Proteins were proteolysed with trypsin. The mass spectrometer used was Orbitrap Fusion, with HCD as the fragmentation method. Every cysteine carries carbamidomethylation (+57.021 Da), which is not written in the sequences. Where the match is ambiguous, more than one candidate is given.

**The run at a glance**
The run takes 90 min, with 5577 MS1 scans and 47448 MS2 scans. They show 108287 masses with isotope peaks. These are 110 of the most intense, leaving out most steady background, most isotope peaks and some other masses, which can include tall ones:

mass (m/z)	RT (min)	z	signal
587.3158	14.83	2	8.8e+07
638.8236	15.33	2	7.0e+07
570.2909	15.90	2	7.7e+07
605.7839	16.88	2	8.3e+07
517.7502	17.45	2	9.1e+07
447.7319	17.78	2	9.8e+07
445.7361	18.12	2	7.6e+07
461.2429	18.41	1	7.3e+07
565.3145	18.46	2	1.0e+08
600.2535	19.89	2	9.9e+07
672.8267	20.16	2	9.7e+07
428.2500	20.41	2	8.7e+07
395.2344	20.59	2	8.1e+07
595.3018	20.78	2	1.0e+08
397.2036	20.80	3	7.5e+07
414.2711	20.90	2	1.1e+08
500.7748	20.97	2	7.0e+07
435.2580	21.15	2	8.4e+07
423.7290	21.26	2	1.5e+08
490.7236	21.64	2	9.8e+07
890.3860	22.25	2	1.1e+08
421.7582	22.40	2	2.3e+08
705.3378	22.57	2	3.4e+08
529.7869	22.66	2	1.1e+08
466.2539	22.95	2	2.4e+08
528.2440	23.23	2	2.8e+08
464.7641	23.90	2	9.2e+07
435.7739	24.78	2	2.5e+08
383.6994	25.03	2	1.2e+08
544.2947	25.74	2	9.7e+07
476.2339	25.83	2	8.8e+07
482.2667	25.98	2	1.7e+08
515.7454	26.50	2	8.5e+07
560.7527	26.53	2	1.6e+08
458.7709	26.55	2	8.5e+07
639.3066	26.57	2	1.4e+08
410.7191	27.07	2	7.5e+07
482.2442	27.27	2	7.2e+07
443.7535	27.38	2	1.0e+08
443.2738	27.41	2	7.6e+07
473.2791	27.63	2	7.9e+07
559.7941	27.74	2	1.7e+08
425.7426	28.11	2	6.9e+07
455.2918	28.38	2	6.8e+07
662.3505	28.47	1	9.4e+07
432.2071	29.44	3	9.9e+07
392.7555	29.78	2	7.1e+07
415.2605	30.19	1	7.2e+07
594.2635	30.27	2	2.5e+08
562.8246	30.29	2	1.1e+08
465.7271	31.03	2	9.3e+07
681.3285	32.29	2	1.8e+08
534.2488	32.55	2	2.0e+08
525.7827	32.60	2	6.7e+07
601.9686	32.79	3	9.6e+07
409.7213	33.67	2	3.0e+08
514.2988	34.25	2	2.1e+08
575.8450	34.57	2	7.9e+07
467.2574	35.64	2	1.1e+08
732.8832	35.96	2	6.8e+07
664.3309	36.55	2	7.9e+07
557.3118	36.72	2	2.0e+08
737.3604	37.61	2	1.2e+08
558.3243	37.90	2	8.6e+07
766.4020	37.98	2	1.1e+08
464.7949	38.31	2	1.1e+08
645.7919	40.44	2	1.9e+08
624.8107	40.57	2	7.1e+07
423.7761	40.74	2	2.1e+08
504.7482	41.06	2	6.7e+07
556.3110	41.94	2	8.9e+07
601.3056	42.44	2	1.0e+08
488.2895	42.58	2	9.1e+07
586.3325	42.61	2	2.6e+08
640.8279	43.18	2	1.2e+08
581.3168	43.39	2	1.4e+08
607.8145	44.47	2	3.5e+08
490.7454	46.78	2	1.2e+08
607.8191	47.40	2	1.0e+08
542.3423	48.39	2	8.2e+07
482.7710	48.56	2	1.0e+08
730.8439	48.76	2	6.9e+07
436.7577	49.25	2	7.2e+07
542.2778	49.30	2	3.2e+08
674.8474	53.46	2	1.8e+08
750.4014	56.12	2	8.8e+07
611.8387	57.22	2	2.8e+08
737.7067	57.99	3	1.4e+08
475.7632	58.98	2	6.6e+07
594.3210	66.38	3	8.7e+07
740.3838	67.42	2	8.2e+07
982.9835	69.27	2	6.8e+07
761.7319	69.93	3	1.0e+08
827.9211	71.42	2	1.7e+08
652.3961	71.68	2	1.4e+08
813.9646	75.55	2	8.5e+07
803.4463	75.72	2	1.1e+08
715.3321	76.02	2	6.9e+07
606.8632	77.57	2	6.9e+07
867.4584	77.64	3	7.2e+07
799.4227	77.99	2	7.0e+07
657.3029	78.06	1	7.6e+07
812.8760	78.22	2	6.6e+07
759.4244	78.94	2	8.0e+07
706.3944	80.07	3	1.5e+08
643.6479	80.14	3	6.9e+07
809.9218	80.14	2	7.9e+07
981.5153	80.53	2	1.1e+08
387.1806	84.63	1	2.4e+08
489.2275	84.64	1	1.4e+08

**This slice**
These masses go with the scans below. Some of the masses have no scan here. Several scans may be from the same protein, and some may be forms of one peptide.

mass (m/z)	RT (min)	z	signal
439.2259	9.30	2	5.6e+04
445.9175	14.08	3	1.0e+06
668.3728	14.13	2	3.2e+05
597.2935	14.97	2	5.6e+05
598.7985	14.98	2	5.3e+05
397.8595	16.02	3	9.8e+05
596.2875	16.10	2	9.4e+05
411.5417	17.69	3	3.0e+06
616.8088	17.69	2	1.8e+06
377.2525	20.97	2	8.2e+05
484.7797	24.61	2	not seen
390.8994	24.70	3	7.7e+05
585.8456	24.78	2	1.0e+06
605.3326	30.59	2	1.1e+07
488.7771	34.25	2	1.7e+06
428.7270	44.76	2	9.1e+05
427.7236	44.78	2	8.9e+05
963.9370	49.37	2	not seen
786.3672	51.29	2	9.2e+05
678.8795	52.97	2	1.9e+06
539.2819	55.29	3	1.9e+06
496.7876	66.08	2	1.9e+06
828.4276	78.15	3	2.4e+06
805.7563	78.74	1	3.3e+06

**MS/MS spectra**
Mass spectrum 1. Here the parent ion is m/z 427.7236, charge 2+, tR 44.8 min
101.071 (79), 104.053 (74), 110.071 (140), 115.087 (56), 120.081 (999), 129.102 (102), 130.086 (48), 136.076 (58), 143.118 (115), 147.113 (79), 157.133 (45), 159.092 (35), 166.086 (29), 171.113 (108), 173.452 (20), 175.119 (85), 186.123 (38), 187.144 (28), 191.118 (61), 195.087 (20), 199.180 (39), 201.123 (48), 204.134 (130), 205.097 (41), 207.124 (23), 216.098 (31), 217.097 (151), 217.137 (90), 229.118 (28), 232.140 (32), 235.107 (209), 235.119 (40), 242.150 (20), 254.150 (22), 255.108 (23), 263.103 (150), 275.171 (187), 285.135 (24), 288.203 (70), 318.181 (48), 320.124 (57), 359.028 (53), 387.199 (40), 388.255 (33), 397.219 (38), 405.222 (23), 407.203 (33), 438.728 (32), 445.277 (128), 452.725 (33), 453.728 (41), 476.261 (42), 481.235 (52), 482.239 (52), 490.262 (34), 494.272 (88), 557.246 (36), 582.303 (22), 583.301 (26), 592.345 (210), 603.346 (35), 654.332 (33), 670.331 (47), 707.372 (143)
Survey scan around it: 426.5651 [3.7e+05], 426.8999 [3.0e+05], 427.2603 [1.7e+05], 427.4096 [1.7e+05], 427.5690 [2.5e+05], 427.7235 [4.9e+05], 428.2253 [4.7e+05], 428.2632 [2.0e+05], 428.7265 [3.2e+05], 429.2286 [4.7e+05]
Fragment annotation: 147.113 -> y1+ +K; 204.134 -> y2+ +G; 275.171 -> y3+ +A; 388.255 -> y4+ +L; 445.277 -> y5+ +G; 592.345 -> y6+ +F; 707.372 -> y7+ +D; 263.103 -> b2+ +FD; 129.102 -> y1-H2O+; 130.086 -> y1-NH3+; 186.123 -> y2-H2O+; 235.107 -> a2+; 143.118 -> int(GL-CO); 171.113 -> int(GL); 205.097 -> int(FG); 242.150 -> int(GLA); 318.181 -> int(FGL); 320.124 -> int(DFG); 120.081 -> immonium F
Candidate: FDFGLAGK (99%)

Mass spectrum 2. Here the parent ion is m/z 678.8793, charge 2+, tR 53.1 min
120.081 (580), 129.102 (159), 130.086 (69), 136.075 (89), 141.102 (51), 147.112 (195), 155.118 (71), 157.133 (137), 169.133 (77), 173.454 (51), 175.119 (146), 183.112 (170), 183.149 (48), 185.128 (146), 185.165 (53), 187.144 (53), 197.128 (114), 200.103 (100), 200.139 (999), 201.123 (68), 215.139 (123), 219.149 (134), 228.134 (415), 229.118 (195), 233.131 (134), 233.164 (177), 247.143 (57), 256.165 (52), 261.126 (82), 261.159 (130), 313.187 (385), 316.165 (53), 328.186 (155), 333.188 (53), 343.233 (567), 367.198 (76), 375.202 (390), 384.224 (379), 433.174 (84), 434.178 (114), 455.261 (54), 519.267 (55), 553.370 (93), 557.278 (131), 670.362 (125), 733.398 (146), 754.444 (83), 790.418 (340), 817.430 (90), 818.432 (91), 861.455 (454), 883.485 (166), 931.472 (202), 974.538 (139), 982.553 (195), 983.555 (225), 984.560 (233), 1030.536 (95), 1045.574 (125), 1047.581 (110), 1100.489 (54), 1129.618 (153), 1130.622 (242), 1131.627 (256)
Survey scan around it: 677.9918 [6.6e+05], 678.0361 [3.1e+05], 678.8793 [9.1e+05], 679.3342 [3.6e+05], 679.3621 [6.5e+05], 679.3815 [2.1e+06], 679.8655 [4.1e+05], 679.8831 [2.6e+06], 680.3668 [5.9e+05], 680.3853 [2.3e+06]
Fragment annotation: 147.112 -> y1+ +K; 343.233 -> y3+ +PV; 553.370 -> y5+ +PI; 754.444 -> y7+ +SN; 883.485 -> y8+ +E; 982.553 -> y9+ +V; 1129.618 -> y10+ +F; 228.134 -> b2+ +NL; 375.202 -> b3+ +F; 129.102 -> y1-H2O+; 130.086 -> y1-NH3+; 200.139 -> a2+; 670.362 -> prec-NH3++; 120.081 -> immonium F; 983.555 -> y9+ 13C; 984.560 -> y9+ 13C2
Candidate: NLFVESNPIPVK (99%)
Apparently also in the isolation window: ALQAIAGPFSQVR, charge 2, m/z 679.38; its peaks: 175.119 -> y1+; 185.128 -> b2+; 313.187 -> b3+; 384.224 -> b4+; 733.398 -> y6+; 790.418 -> y7+; 861.455 -> y8+; 974.538 -> y9+; 1045.574 -> y10+

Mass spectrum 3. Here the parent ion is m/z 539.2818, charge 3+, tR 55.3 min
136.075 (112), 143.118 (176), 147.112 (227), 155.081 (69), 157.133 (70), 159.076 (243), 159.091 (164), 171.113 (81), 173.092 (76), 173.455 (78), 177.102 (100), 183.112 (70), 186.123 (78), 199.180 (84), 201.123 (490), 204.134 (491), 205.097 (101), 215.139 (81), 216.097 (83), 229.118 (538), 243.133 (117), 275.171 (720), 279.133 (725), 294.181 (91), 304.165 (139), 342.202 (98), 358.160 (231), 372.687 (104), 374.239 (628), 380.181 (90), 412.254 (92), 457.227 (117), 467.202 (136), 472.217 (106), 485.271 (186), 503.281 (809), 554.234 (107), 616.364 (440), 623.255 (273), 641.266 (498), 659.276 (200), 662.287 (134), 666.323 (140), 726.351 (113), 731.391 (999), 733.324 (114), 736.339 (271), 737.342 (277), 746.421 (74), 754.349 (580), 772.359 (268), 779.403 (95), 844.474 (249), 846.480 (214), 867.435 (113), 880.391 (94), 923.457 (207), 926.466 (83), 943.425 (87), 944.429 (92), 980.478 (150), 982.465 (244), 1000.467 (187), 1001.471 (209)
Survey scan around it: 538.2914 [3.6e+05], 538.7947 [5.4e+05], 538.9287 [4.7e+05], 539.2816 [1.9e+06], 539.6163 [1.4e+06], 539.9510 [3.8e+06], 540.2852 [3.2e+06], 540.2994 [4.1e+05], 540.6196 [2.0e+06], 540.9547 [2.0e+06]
Fragment annotation: 147.112 -> y1+ +K; 204.134 -> y2+ +G; 275.171 -> y3+ +A; 374.239 -> y4+ +V; 503.281 -> y5+ +E; 616.364 -> y6+ +I; 731.391 -> y7+ +D; 844.474 -> y8+ +L; 659.276 -> b6+; 772.359 -> b7+ +I; 1000.467 -> b9+ +LD; 186.123 -> y2-H2O+; 485.271 -> y5-H2O+; 467.202 -> b4-H2O+; 554.234 -> b5-H2O+; 641.266 -> b6-H2O+; 754.349 -> b7-H2O+; 867.435 -> b8-H2O+; 982.465 -> b9-H2O+; 173.092 -> a2+; 143.118 -> int(VA-CO); 171.113 -> int(VA); 183.112 -> int(SI-H2O); 201.123 -> int(SI); 215.139 -> int(IE-CO); 229.118 -> int(LD); 243.133 -> int(IE); 342.202 -> int(ILD); 358.160 -> int(DIE); 457.227 -> int(DIEV); 1001.471 -> b9+ 13C
Candidate: EAFHSSILDIEVAGK (99%)

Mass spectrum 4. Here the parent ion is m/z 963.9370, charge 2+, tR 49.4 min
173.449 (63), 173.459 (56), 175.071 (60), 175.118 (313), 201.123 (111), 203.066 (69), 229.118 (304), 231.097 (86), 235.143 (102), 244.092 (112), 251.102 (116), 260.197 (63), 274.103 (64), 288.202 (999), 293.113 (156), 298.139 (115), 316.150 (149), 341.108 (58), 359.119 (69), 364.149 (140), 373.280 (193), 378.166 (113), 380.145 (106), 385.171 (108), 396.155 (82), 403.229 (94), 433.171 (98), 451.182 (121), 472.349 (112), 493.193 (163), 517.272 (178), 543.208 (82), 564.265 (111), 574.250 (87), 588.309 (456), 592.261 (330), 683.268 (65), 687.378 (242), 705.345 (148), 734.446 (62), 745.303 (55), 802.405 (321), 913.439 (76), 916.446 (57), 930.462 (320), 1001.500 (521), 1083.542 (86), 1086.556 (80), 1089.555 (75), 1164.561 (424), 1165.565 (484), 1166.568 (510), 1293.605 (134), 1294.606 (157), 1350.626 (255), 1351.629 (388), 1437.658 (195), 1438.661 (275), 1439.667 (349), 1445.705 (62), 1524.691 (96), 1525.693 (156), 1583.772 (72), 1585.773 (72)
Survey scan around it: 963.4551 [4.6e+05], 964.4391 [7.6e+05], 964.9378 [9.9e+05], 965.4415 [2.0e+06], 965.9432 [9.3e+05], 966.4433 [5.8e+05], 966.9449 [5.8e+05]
Fragment annotation: 175.118 -> y1+ +R; 288.202 -> y2+ +I; 403.229 -> y3+ +D; 517.272 -> y4+ +N; 588.309 -> y5+ +A; 687.378 -> y6+ +V; 802.405 -> y7+ +D; 930.462 -> y8+ +Q; 1001.500 -> y9+ +A; 1164.561 -> y10+ +Y; 1293.605 -> y11+ +E; 1350.626 -> y12+ +G; 1437.658 -> y13+ +S; 1524.691 -> y14+ +S; 229.118 -> b2+ +LD; 316.150 -> b3+ +S; 913.439 -> y8-NH3+; 298.139 -> b3-H2O+; 385.171 -> b4-H2O+; 745.303 -> b8-H2O+; 201.123 -> a2+; 175.071 -> int(SS); 203.066 -> int(DS); 244.092 -> int(QD); 274.103 -> int(SGE); 293.113 -> int(EY); 364.149 -> int(EYA); 1165.565 -> y10+ 13C; 1166.568 -> y10+ 13C2; 1294.606 -> y11+ 13C; 1351.629 -> y12+ 13C; 1438.661 -> y13+ 13C; 1439.667 -> y13+ 13C2; 1525.693 -> y14+ 13C
Candidate: LDSSSSGEYAQDVANDIR (99%)

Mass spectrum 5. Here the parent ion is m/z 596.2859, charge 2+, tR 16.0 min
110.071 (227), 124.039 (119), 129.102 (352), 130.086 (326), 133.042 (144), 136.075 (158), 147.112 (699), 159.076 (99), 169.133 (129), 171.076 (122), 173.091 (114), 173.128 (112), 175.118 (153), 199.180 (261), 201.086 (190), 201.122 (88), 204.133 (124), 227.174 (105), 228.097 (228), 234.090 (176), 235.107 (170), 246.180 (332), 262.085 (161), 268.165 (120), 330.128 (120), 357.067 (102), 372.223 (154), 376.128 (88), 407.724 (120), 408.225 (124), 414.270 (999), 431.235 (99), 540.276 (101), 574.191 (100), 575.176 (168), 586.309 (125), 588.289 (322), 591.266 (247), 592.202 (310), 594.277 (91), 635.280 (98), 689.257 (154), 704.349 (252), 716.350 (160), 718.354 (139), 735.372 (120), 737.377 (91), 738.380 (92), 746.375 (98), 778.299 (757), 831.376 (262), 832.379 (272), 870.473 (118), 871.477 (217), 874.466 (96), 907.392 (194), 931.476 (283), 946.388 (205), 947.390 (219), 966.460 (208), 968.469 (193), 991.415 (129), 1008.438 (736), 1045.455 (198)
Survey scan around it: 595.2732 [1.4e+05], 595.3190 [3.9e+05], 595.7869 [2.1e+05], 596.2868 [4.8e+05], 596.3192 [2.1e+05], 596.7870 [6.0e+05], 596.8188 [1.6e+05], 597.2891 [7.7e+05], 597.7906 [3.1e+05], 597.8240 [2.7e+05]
Fragment annotation: 147.112 -> y1+ +K; 246.180 -> y2+ +V; 414.270 -> y4+ +PA; 407.724 -> y7++ +ERD; 778.299 -> b6+; 946.388 -> b8+ +PA; 1045.455 -> b9+ +V; 129.102 -> y1-H2O+; 130.086 -> y1-NH3+; 235.107 -> a2+; 268.165 -> int(PAV); 408.225 -> y7++ 13C; 947.390 -> b8+ 13C
Candidate: DFDERDPAVK (85%)

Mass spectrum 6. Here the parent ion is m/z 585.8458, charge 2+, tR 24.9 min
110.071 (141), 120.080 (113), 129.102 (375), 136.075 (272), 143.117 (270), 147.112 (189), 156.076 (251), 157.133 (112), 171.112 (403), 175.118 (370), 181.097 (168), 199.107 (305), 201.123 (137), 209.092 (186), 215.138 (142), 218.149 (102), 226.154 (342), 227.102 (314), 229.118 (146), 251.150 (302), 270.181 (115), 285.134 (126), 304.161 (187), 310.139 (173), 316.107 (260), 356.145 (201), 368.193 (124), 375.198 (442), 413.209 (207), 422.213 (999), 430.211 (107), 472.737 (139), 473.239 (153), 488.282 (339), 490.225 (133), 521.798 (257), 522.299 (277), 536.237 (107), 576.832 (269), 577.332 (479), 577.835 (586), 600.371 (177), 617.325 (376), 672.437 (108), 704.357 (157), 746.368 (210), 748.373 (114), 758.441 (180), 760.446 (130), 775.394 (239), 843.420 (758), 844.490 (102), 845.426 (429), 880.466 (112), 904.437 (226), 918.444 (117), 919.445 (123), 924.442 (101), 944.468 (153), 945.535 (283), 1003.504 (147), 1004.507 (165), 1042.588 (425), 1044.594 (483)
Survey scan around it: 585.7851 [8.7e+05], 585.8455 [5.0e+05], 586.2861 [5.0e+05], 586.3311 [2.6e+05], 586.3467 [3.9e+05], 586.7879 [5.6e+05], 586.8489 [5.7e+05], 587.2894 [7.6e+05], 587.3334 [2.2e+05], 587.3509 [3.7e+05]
Fragment annotation: 175.118 -> y1+ +R; 672.437 -> y6+; 844.490 -> y8+ +GD; 945.535 -> y9+ +T; 1042.588 -> y10+ +P; 521.798 -> y10++; 226.154 -> b2+ +KP; 577.332 -> prec-NH3++; 522.299 -> y10++ 13C; 577.835 -> prec-NH3++ 13C
Candidate: KPTGDILAISR (99%)
Apparently also in the isolation window: EPTPEELAER, charge 2, m/z 585.79; its peaks: 227.102 -> b2+; 304.161 -> y2+; 375.198 -> y3+; 488.282 -> y4+; 617.325 -> y5+; 746.368 -> y6+; 843.420 -> y7+; 944.468 -> y8+

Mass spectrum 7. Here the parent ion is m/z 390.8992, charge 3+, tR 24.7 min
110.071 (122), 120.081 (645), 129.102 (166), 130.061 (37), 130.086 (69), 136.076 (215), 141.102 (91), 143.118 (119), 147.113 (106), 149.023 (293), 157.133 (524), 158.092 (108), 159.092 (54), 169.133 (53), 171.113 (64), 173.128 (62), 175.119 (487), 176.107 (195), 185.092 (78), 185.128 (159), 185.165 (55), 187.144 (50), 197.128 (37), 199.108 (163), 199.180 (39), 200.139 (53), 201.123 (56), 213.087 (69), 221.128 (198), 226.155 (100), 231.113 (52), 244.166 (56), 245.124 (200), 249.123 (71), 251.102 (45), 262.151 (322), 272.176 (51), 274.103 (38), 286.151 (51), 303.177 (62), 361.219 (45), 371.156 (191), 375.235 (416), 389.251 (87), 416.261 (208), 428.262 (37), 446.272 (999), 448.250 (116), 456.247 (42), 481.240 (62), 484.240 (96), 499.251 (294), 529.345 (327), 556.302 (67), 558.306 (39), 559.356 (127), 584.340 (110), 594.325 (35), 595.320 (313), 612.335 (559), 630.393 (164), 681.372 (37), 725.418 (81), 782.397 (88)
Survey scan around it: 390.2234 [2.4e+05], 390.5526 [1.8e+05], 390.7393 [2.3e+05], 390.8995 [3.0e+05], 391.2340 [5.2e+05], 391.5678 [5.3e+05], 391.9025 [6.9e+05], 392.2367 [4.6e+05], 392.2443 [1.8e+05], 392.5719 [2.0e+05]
Fragment annotation: 175.119 -> y1+ +R; 262.151 -> y2+ +S; 375.235 -> y3+ +I; 446.272 -> y4+ +A; 559.356 -> y5+ +L; 226.155 -> b2+ +KP; 499.251 -> b5+ +TGD; 612.335 -> b6+ +I; 725.418 -> b7+ +L; 158.092 -> y1-NH3+; 245.124 -> y2-NH3+; 428.262 -> y4-H2O+; 481.240 -> b5-H2O+; 594.325 -> b6-H2O+; 584.340 -> a6+; 157.133 -> int(LA-CO); 171.113 -> int(PT-CO); 173.128 -> int(IS-CO); 185.128 -> int(LA); 199.108 -> int(PT); 201.123 -> int(IS); 274.103 -> int(TGD); 371.156 -> int(PTGD); 484.240 -> int(PTGDI)
Candidate: KPTGDILAISR (99%)

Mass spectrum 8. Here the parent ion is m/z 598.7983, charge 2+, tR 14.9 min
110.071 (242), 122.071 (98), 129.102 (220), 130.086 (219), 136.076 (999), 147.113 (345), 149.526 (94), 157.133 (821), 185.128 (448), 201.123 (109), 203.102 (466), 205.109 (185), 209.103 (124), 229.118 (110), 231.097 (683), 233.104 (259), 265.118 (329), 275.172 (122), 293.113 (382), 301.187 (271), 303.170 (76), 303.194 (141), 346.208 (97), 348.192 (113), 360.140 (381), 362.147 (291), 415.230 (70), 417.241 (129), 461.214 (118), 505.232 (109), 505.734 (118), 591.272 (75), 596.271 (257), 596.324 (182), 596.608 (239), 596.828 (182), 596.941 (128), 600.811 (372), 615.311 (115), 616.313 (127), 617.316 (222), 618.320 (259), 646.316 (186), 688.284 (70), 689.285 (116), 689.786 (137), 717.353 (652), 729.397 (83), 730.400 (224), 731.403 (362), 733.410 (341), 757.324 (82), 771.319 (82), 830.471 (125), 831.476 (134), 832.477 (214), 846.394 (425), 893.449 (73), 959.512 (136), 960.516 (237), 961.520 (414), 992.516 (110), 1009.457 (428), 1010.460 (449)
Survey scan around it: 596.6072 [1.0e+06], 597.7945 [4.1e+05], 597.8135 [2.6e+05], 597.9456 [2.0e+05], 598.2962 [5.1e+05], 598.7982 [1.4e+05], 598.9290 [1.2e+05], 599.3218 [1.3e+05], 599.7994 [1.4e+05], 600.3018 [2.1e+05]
Fragment annotation: 147.113 -> y1+ +K; 275.172 -> y3+ +GA; 346.208 -> y4+ +A; 417.241 -> y5+ +A; 646.316 -> y7+ +ND; 717.353 -> y8+ +A; 846.394 -> y9+ +E; 1009.457 -> y10+ +Y; 505.232 -> y10++; 185.128 -> b2+ +AL; 348.192 -> b3+ +Y; 129.102 -> y1-H2O+; 130.086 -> y1-NH3+; 201.123 -> y2-NH3+; 157.133 -> a2+; 136.076 -> immonium Y; 505.734 -> y10++ 13C; 1010.460 -> y10+ 13C
Candidate: ALYEANDAAGAK isolated at M+3 (99%)

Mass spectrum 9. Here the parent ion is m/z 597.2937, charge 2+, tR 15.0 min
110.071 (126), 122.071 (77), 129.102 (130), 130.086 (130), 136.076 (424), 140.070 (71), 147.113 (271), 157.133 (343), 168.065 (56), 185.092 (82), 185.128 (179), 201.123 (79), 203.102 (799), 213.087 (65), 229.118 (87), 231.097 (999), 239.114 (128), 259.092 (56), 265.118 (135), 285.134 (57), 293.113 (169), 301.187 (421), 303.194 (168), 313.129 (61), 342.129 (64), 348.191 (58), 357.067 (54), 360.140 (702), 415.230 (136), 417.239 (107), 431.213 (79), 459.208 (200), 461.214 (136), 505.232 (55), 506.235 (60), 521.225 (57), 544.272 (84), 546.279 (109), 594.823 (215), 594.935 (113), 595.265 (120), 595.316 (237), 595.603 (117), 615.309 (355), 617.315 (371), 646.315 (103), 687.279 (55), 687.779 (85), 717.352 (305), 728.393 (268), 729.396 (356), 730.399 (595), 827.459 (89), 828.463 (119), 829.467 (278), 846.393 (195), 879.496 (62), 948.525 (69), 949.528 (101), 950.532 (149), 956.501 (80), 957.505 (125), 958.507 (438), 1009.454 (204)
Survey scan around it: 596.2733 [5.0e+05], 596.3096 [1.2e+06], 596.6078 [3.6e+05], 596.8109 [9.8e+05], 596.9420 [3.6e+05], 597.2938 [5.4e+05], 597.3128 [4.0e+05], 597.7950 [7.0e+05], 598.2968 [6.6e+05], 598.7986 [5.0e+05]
Fragment annotation: 147.113 -> y1+ +K; 646.315 -> y7+; 717.352 -> y8+ +A; 846.393 -> y9+ +E; 1009.454 -> y10+ +Y; 505.232 -> y10++; 185.128 -> b2+ +AL; 348.191 -> b3+ +Y; 129.102 -> y1-H2O+; 130.086 -> y1-NH3+; 201.123 -> y2-NH3+; 157.133 -> a2+; 136.076 -> immonium Y
Candidate: ALYEANDAAGAK (99%)

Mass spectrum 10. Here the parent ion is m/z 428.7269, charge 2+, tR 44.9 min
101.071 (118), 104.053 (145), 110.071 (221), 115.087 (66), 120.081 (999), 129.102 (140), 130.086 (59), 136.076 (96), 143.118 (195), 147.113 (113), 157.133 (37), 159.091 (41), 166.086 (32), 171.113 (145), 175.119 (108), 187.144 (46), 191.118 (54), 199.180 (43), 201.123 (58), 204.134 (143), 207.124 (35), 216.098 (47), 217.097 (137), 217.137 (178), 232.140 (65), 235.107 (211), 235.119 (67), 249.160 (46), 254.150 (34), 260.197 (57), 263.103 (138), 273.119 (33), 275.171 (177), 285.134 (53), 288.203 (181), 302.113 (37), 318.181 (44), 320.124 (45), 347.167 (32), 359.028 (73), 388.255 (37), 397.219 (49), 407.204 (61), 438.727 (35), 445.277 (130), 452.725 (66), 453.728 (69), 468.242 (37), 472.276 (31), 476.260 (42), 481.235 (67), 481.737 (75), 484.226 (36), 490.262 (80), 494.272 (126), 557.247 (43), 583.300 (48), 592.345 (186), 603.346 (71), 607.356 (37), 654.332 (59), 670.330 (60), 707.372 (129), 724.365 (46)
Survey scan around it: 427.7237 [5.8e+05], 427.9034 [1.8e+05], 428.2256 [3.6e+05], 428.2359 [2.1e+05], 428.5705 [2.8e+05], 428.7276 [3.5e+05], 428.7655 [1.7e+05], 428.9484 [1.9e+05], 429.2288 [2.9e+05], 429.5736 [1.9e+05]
Fragment annotation: 147.113 -> y1+ +K; 204.134 -> y2+ +G; 275.171 -> y3+ +A; 388.255 -> y4+ +L; 445.277 -> y5+ +G; 592.345 -> y6+ +F; 707.372 -> y7+ +D; 263.103 -> b2+ +FD; 129.102 -> y1-H2O+; 130.086 -> y1-NH3+; 235.107 -> a2+; 318.181 -> int(FGL); 320.124 -> int(DFG); 120.081 -> immonium F
Candidate: FDFGLAGK isolated at M+2 (99%)

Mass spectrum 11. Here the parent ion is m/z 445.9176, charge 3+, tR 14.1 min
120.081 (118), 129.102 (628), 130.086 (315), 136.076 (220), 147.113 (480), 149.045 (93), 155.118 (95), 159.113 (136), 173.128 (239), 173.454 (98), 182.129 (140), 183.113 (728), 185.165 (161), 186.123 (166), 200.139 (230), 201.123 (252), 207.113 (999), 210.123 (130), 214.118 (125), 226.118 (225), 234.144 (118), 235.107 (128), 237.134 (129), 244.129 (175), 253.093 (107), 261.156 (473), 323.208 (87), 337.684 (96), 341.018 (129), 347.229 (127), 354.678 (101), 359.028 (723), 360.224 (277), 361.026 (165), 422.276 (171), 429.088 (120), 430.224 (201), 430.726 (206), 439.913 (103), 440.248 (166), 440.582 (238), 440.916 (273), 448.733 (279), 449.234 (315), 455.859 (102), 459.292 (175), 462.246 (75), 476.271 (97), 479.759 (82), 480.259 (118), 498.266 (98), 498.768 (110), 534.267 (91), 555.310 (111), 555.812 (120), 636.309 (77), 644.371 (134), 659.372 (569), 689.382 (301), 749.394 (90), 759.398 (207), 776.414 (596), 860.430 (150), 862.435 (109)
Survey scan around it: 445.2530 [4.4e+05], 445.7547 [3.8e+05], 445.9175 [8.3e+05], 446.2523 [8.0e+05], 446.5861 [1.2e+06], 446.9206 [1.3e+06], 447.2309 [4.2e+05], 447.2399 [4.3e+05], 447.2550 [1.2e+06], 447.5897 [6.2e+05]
Fragment annotation: 147.113 -> y1+ +K; 261.156 -> y2+ +N; 360.224 -> y3+ +V; 459.292 -> y4+ +V; 644.371 -> y6+ +GQ; 759.398 -> y7+ +D; 448.733 -> y8++ +H; 498.266 -> y9++ +V; 749.394 -> b7+; 129.102 -> y1-H2O+; 130.086 -> y1-NH3+; 244.129 -> y2-NH3+; 210.123 -> b2-H2O+; 323.208 -> b3-H2O+; 422.276 -> b4-H2O+; 337.684 -> b6-H2O++; 860.430 -> b8-NH3+; 430.224 -> b8-H2O++; 479.759 -> b9-H2O++; 200.139 -> a2+; 439.913 -> prec-H2O+++; 430.726 -> b8-H2O++ 13C; 440.248 -> prec-H2O+++ 13C; 440.582 -> prec-H2O+++ 13C2; 440.916 -> prec-H2O+++ 13C3; 449.234 -> y8++ 13C; 498.768 -> y9++ 13C
Candidate: QVLVHDGQVVNK (99%)

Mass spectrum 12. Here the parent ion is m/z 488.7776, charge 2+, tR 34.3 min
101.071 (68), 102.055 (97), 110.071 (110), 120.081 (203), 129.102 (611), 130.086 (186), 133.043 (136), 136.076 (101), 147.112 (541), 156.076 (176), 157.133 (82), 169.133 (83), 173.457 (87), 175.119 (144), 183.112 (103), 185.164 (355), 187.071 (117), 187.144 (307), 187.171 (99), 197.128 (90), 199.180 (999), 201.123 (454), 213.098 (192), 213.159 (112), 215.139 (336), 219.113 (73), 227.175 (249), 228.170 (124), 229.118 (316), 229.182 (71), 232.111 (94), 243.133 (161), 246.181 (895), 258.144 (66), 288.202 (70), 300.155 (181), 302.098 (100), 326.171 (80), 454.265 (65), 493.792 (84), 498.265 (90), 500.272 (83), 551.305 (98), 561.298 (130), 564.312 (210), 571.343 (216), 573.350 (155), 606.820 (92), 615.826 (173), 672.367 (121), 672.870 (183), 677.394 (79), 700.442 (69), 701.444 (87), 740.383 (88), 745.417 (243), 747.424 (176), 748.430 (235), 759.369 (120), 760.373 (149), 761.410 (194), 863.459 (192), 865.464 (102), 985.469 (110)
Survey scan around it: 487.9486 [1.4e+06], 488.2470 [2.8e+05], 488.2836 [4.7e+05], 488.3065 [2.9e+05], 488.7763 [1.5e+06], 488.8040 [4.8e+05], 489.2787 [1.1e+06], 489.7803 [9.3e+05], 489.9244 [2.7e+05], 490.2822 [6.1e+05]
Fragment annotation: 147.112 -> y1+ +K; 564.312 -> y5+; 677.394 -> y6+ +L; 748.430 -> y7+ +A; 863.459 -> y8+ +D; 229.118 -> b2+ +LD; 300.155 -> b3+ +A; 129.102 -> y1-H2O+; 130.086 -> y1-NH3+; 258.144 -> y2-NH3+; 201.123 -> a2+; 101.071 -> immonium Q; 120.081 -> immonium F
Candidate: LDALFAAQK (99%)

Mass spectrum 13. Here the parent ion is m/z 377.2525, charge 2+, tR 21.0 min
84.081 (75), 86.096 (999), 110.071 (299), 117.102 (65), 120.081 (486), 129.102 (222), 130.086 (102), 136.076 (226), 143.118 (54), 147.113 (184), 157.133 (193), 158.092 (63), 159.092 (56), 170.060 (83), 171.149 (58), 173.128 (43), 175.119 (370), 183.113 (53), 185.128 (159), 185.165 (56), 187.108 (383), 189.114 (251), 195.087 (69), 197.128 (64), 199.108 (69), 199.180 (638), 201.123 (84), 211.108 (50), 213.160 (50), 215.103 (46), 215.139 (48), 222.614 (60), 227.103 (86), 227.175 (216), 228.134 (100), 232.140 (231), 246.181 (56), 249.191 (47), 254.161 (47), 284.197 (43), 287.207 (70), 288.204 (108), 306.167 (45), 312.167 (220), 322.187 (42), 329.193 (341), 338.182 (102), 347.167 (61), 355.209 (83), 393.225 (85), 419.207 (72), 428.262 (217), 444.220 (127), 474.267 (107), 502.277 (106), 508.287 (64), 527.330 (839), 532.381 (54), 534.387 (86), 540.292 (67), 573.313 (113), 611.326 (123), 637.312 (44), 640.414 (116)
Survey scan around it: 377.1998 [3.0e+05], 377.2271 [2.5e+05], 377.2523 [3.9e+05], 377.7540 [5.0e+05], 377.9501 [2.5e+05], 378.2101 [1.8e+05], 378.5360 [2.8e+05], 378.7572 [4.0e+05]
Fragment annotation: 175.119 -> y1+ +R; 232.140 -> y2+ +G; 329.193 -> y3+ +P; 428.262 -> y4+ +V; 527.330 -> y5+ +V; 640.414 -> y6+ +I; 227.175 -> b2+ +II; 158.092 -> y1-NH3+; 312.167 -> y3-NH3+; 199.180 -> a2+; 185.165 -> int(IV-CO); 197.128 -> int(VP); 213.160 -> int(IV); 86.096 -> immonium L/I
Candidate: IIVVPGR (99%)

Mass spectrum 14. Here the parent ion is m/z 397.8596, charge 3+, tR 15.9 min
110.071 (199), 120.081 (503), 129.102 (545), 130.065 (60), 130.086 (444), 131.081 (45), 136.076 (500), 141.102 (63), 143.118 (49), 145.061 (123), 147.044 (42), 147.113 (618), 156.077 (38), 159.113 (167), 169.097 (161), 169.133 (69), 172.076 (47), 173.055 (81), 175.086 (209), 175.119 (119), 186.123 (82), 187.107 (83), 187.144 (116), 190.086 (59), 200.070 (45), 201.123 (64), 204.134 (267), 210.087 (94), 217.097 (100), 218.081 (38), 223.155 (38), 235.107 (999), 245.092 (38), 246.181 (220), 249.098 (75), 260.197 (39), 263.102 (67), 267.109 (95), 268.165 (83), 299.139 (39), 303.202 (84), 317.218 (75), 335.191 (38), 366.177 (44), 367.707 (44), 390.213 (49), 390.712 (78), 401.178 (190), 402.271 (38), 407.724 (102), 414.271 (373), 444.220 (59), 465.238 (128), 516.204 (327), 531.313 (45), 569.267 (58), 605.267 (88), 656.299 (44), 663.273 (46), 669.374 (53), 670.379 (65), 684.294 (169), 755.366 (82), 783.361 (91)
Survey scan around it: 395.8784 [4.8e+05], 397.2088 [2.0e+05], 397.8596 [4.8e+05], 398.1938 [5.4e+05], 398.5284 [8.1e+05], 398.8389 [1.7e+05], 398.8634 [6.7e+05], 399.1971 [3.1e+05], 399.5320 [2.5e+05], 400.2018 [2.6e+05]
The same neutral mass as scan 5, at another charge and at about the same time. Shared peaks include that scan's y1+, y2+, y4+ and y7++.
Fragment annotation: 147.113 -> y1+ +K; 246.181 -> y2+ +V; 317.218 -> y3+ +A; 159.113 -> y3++; 414.271 -> y4+ +P; 407.724 -> y7++ +ERD; 465.238 -> y8++ +D; 263.102 -> b2+ +DF; 663.273 -> b5+ +DER; 129.102 -> y1-H2O+; 130.086 -> y1-NH3+; 245.092 -> b2-H2O+; 235.107 -> a2+; 141.102 -> int(PA-CO); 169.097 -> int(PA); 268.165 -> int(PAV); 401.178 -> int(DER); 516.204 -> int(DERD); 120.081 -> immonium F
Candidate: DFDERDPAVK (99%)

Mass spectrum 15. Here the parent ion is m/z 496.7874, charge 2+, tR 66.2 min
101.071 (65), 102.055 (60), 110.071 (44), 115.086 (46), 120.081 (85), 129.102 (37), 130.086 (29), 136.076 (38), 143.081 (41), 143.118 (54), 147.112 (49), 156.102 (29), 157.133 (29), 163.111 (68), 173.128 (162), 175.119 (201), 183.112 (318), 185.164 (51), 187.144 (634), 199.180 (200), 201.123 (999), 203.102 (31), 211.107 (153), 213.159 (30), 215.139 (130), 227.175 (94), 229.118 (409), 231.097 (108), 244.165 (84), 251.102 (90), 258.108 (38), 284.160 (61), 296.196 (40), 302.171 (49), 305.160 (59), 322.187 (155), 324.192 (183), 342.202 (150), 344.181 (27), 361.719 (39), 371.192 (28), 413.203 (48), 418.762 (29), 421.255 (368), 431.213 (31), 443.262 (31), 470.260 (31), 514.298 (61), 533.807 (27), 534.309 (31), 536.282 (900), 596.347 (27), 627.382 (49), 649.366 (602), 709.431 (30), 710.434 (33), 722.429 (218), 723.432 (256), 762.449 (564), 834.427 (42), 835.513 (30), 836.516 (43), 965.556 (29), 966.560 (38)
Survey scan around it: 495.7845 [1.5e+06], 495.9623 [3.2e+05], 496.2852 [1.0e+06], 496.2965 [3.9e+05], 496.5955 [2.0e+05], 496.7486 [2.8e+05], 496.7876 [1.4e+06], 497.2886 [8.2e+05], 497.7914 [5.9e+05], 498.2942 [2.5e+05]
Fragment annotation: 175.119 -> y1+ +R; 322.187 -> y2+ +F; 649.366 -> y5+ +VDI; 762.449 -> y6+ +L; 229.118 -> b2+ +ID; 342.202 -> b3+ +L; 305.160 -> y2-NH3+; 211.107 -> b2-H2O+; 324.192 -> b3-H2O+; 201.123 -> a2+; 185.164 -> int(LV-CO); 213.159 -> int(LV); 120.081 -> immonium F
Candidate: IDLVDIFR isolated at M+2 (85%)

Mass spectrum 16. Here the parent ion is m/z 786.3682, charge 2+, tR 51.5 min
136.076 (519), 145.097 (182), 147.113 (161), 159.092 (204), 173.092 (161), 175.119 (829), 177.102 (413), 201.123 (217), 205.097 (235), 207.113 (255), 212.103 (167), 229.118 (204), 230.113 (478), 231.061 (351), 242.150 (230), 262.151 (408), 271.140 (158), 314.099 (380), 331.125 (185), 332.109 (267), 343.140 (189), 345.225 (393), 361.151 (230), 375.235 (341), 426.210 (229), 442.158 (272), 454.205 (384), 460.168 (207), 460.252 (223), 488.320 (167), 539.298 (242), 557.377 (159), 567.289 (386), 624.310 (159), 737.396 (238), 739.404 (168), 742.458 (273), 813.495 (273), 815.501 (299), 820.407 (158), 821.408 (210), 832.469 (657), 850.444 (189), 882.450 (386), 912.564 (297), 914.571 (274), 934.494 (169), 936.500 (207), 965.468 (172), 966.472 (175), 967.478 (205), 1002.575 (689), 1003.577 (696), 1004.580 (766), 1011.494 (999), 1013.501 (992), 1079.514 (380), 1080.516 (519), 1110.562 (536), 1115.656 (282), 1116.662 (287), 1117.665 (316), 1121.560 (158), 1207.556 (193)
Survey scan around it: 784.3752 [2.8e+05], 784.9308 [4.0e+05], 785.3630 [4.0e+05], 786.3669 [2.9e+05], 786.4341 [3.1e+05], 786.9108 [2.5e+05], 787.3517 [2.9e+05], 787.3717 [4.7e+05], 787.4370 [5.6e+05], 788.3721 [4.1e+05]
Fragment annotation: 175.119 -> y1+ +R; 262.151 -> y2+ +S; 375.235 -> y3+ +L; 488.320 -> y4+ +L; 882.450 -> y7+ +CYA; 1011.494 -> y8+ +E; 1110.562 -> y9+ +V; 231.061 -> b2+ +DD; 332.109 -> b3+ +T; 460.168 -> b4+ +Q; 314.099 -> b3-H2O+; 442.158 -> b4-H2O+; 136.076 -> immonium Y
Candidate: DDTQVECYALLSR isolated at M+2 (99%)

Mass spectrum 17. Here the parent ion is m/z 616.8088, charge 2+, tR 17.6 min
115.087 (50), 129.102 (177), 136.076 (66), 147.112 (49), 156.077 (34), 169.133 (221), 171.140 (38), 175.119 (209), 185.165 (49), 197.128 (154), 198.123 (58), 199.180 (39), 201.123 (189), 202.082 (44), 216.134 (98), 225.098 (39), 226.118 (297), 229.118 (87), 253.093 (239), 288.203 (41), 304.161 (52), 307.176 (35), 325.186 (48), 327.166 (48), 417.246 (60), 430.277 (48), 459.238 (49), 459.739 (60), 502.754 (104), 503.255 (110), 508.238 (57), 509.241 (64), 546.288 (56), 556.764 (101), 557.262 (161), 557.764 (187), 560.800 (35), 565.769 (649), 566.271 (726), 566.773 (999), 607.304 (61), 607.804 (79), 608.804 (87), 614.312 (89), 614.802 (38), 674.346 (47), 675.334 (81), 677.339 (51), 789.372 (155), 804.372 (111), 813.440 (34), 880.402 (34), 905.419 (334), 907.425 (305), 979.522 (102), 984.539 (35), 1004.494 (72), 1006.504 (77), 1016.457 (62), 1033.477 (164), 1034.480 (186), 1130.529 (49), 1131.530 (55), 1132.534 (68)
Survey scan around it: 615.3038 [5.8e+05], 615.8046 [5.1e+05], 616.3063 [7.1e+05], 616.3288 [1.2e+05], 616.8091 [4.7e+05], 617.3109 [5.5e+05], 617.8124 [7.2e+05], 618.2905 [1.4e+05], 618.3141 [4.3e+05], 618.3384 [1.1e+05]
Fragment annotation: 175.119 -> y1+ +R; 288.203 -> y2+ +L; 430.277 -> y4+ +AA; 674.346 -> y6+ +DE; 789.372 -> y7+ +D; 459.238 -> y8++ +K; 1004.494 -> y9+ +S; 502.754 -> y9++; 229.118 -> b2+ +DL; 201.123 -> a2+; 607.804 -> prec-H2O++; 503.255 -> y9++ 13C
Candidate: DLSKDDEAALR (90%)
Apparently also in the isolation window: VPQTEEELER, charge 2, m/z 615.30; its peaks: 197.128 -> b2+; 304.161 -> y2+; 325.186 -> b3+; 417.246 -> y3+; 546.288 -> y4+; 675.334 -> y5+; 804.372 -> y6+; 905.419 -> y7+; 1033.477 -> y8+; 1130.529 -> y9+

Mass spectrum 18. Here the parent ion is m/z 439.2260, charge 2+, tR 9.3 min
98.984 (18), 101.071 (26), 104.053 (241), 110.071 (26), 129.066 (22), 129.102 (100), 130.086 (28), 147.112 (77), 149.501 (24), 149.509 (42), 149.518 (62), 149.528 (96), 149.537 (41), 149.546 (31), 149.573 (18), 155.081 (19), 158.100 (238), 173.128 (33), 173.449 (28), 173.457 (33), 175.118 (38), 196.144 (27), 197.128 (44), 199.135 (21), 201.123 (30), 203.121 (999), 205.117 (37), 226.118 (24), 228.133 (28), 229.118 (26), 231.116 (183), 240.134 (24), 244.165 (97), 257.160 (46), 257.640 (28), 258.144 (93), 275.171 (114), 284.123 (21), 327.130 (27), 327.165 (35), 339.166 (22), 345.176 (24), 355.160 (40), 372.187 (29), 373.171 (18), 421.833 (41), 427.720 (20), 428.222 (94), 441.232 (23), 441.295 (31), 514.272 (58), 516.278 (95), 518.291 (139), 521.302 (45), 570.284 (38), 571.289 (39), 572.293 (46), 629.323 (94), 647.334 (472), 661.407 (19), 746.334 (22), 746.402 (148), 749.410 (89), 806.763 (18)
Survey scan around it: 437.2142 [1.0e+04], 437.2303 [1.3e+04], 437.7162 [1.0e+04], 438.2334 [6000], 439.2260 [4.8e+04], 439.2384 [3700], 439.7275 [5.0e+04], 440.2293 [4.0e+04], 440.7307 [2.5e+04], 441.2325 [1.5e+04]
Fragment annotation: 147.112 -> y1+ +K; 275.171 -> y2+ +Q; 518.291 -> y5+ +GSV; 647.334 -> y6+ +E; 746.402 -> y7+ +V; 231.116 -> b2+ +MV; 129.102 -> y1-H2O+; 130.086 -> y1-NH3+; 257.160 -> y2-H2O+; 258.144 -> y2-NH3+; 629.323 -> y6-H2O+; 203.121 -> a2+; 201.123 -> int(VE-CO); 228.133 -> int(VQ); 229.118 -> int(VE); 372.187 -> int(GSVQ); 373.171 -> int(VEGS); 101.071 -> immonium Q; 104.053 -> immonium M
Candidate: MVEGSVQK (99%)

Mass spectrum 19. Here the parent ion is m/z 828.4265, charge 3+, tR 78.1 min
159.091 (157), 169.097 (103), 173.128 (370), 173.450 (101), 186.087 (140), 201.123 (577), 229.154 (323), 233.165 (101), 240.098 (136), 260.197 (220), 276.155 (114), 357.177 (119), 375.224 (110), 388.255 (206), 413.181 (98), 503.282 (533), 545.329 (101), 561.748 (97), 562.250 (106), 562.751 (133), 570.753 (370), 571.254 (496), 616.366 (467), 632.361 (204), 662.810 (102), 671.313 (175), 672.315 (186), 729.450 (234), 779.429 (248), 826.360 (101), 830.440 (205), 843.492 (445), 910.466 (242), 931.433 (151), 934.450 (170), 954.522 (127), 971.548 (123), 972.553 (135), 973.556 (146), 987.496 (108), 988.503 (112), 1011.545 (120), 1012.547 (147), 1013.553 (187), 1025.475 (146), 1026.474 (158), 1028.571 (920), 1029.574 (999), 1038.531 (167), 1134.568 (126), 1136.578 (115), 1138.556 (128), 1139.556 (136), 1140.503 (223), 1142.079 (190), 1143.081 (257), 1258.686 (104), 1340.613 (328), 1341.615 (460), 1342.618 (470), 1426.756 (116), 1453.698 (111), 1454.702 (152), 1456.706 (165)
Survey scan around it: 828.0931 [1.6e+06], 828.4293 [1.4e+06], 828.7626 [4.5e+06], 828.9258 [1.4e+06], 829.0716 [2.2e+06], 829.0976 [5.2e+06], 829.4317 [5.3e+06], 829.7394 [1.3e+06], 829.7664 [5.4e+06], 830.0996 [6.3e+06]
Fragment annotation: 260.197 -> y2+ +IK; 388.255 -> y3+ +Q; 503.282 -> y4+ +D; 616.366 -> y5+ +L; 729.450 -> y6+ +L; 843.492 -> y7+ +N; 971.548 -> y8+ +Q; 1028.571 -> y9+ +G; 201.123 -> b2+ +LS; 1025.475 -> b10+; 1138.556 -> b11+ +L; 1340.613 -> b13+ +SD; 1453.698 -> b14+ +I; 954.522 -> y8-NH3+; 1011.545 -> y9-NH3+; 173.128 -> a2+; 357.177 -> int(LDQ); 972.553 -> y8+ 13C; 973.556 -> y8+ 13C2; 1012.547 -> y9-NH3+ 13C; 1013.553 -> y9-NH3+ 13C2; 1026.474 -> b10+ 13C; 1029.574 -> y9+ 13C; 1139.556 -> b11+ 13C; 1341.615 -> b13+ 13C; 1342.618 -> b13+ 13C2; 1454.702 -> b14+ 13C
Candidate: LSPATAHMTDLSDIGQNLLDQIK isolated at M+2 (99%)

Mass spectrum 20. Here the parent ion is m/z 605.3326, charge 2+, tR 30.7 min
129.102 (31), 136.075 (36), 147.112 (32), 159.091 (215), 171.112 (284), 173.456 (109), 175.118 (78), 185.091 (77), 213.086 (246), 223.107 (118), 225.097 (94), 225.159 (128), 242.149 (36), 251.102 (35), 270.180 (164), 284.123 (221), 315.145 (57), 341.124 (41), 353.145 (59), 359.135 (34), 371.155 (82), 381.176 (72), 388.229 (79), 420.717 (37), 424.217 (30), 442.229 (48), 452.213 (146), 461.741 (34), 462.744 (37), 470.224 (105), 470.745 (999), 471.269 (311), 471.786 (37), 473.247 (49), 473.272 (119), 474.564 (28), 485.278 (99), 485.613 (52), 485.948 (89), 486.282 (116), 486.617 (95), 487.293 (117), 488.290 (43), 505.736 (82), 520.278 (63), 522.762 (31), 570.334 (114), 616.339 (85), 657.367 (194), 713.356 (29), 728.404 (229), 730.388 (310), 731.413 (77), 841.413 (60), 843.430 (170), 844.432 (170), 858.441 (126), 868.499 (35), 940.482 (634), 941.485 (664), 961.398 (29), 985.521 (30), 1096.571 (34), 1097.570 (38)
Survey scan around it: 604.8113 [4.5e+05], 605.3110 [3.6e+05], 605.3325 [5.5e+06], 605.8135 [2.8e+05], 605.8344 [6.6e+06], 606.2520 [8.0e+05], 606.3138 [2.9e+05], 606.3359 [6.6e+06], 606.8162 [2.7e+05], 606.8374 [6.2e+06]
Fragment annotation: 175.118 -> y1+ +R; 471.269 -> y4+ +PQA; 570.334 -> y5+ +V; 657.367 -> y6+ +S; 728.404 -> y7+ +A; 843.430 -> y8+ +D; 940.482 -> y9+ +P; 470.745 -> y9++; 520.278 -> y10++ +V; 1096.571 -> y11+ +G; 171.112 -> b2+ +IG; 270.180 -> b3+ +V; 461.741 -> y9-H2O++; 185.091 -> int(PD-CO); 213.086 -> int(PD); 284.123 -> int(PDA); 371.155 -> int(PDAS); 470.224 -> int(PDASV); 844.432 -> y8+ 13C; 941.485 -> y9+ 13C; 1097.570 -> y11+ 13C
Candidate: IGVPDASVPQAR (99%)

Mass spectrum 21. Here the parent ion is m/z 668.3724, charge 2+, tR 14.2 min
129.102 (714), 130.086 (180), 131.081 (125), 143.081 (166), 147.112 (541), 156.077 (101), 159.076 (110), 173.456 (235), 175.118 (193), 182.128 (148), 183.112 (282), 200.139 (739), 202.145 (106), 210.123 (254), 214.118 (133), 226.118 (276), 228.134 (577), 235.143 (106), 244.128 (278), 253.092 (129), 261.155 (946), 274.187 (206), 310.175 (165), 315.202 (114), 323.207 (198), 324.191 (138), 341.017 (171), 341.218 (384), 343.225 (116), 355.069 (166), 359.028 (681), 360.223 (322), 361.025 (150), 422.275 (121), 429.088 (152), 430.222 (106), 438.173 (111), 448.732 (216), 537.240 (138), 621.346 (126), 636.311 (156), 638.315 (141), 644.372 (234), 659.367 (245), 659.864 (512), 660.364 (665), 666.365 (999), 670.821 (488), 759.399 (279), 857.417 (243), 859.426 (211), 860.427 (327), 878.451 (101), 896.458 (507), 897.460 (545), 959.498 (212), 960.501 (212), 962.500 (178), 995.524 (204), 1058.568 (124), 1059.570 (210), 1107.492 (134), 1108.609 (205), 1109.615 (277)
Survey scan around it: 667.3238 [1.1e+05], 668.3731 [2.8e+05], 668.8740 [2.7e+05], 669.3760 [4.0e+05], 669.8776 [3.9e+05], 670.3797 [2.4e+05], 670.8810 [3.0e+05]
The same neutral mass as scan 11, at another charge and at about the same time. The peaks in common include that scan's y1+, y2+, y3+, y6+, y7+ and y8++.
Fragment annotation: 147.112 -> y1+ +K; 261.155 -> y2+ +N; 360.223 -> y3+ +V; 644.372 -> y6+ +GQV; 759.399 -> y7+ +D; 896.458 -> y8+ +H; 448.732 -> y8++; 995.524 -> y9+ +V; 1108.609 -> y10+ +L; 228.134 -> b2+ +QV; 341.218 -> b3+ +L; 129.102 -> y1-H2O+; 130.086 -> y1-NH3+; 244.128 -> y2-NH3+; 878.451 -> y8-H2O+; 210.123 -> b2-H2O+; 323.207 -> b3-H2O+; 324.191 -> b3-NH3+; 422.275 -> b4-H2O+; 860.427 -> b8-NH3+; 430.222 -> b8-H2O++; 959.498 -> b9-NH3+; 1058.568 -> b10-NH3+; 200.139 -> a2+; 659.367 -> prec-H2O++; 659.864 -> prec-NH3++; 214.118 -> int(VN); 253.092 -> int(HD); 438.173 -> int(HDGQ); 660.364 -> prec-NH3++ 13C; 897.460 -> y8+ 13C; 960.501 -> b9-NH3+ 13C; 1109.615 -> y10+ 13C
Candidate: QVLVHDGQVVNK (99%)

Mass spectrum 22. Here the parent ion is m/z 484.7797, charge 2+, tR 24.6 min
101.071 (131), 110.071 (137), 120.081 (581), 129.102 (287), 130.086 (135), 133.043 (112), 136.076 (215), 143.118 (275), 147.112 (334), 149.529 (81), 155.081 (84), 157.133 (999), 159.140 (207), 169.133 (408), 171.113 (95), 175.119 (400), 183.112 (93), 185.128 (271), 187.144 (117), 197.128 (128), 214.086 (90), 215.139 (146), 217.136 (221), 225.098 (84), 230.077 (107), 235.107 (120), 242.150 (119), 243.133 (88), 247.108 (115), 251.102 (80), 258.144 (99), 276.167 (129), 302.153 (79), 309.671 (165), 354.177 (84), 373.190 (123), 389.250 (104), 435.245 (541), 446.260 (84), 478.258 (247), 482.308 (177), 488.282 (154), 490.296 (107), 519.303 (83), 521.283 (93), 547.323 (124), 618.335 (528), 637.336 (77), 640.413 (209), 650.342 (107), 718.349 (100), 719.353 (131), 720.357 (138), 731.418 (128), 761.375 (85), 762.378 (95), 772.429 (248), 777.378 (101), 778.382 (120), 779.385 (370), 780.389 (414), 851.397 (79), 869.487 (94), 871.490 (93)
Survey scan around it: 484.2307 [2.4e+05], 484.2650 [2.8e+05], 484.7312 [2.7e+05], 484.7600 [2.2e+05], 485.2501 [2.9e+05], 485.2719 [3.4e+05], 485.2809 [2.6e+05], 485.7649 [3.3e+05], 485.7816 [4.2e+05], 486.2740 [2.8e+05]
Fragment annotation: 175.119 -> y1+ +R; 488.282 -> y4+ +EAI; 772.429 -> y7+ +GNI; 869.487 -> y8+ +P; 435.245 -> y8++; 197.128 -> b2+ +VP; 169.133 -> a2+
Candidate: VPGNIEAIR (95%)

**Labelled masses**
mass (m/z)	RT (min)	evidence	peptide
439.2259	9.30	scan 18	MVEGSVQK
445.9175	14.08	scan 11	QVLVHDGQVVNK
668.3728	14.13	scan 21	QVLVHDGQVVNK
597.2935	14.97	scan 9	ALYEANDAAGAK
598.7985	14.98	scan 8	ALYEANDAAGAK isolated at M+3
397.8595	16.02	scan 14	DFDERDPAVK
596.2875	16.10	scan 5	DFDERDPAVK
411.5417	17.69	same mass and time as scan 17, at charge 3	DLSKDDEAALR
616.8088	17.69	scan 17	DLSKDDEAALR
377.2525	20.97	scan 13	IIVVPGR
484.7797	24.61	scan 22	VPGNIEAIR
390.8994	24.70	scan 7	KPTGDILAISR
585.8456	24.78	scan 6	KPTGDILAISR
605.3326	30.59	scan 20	IGVPDASVPQAR
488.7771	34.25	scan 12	LDALFAAQK
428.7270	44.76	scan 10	FDFGLAGK isolated at M+2
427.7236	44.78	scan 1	FDFGLAGK
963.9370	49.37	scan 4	LDSSSSGEYAQDVANDIR
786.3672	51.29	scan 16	DDTQVECYALLSR isolated at M+2
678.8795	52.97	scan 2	NLFVESNPIPVK
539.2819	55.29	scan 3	EAFHSSILDIEVAGK
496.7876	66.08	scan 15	IDLVDIFR isolated at M+2
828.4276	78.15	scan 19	LSPATAHMTDLSDIGQNLLDQIK isolated at M+2
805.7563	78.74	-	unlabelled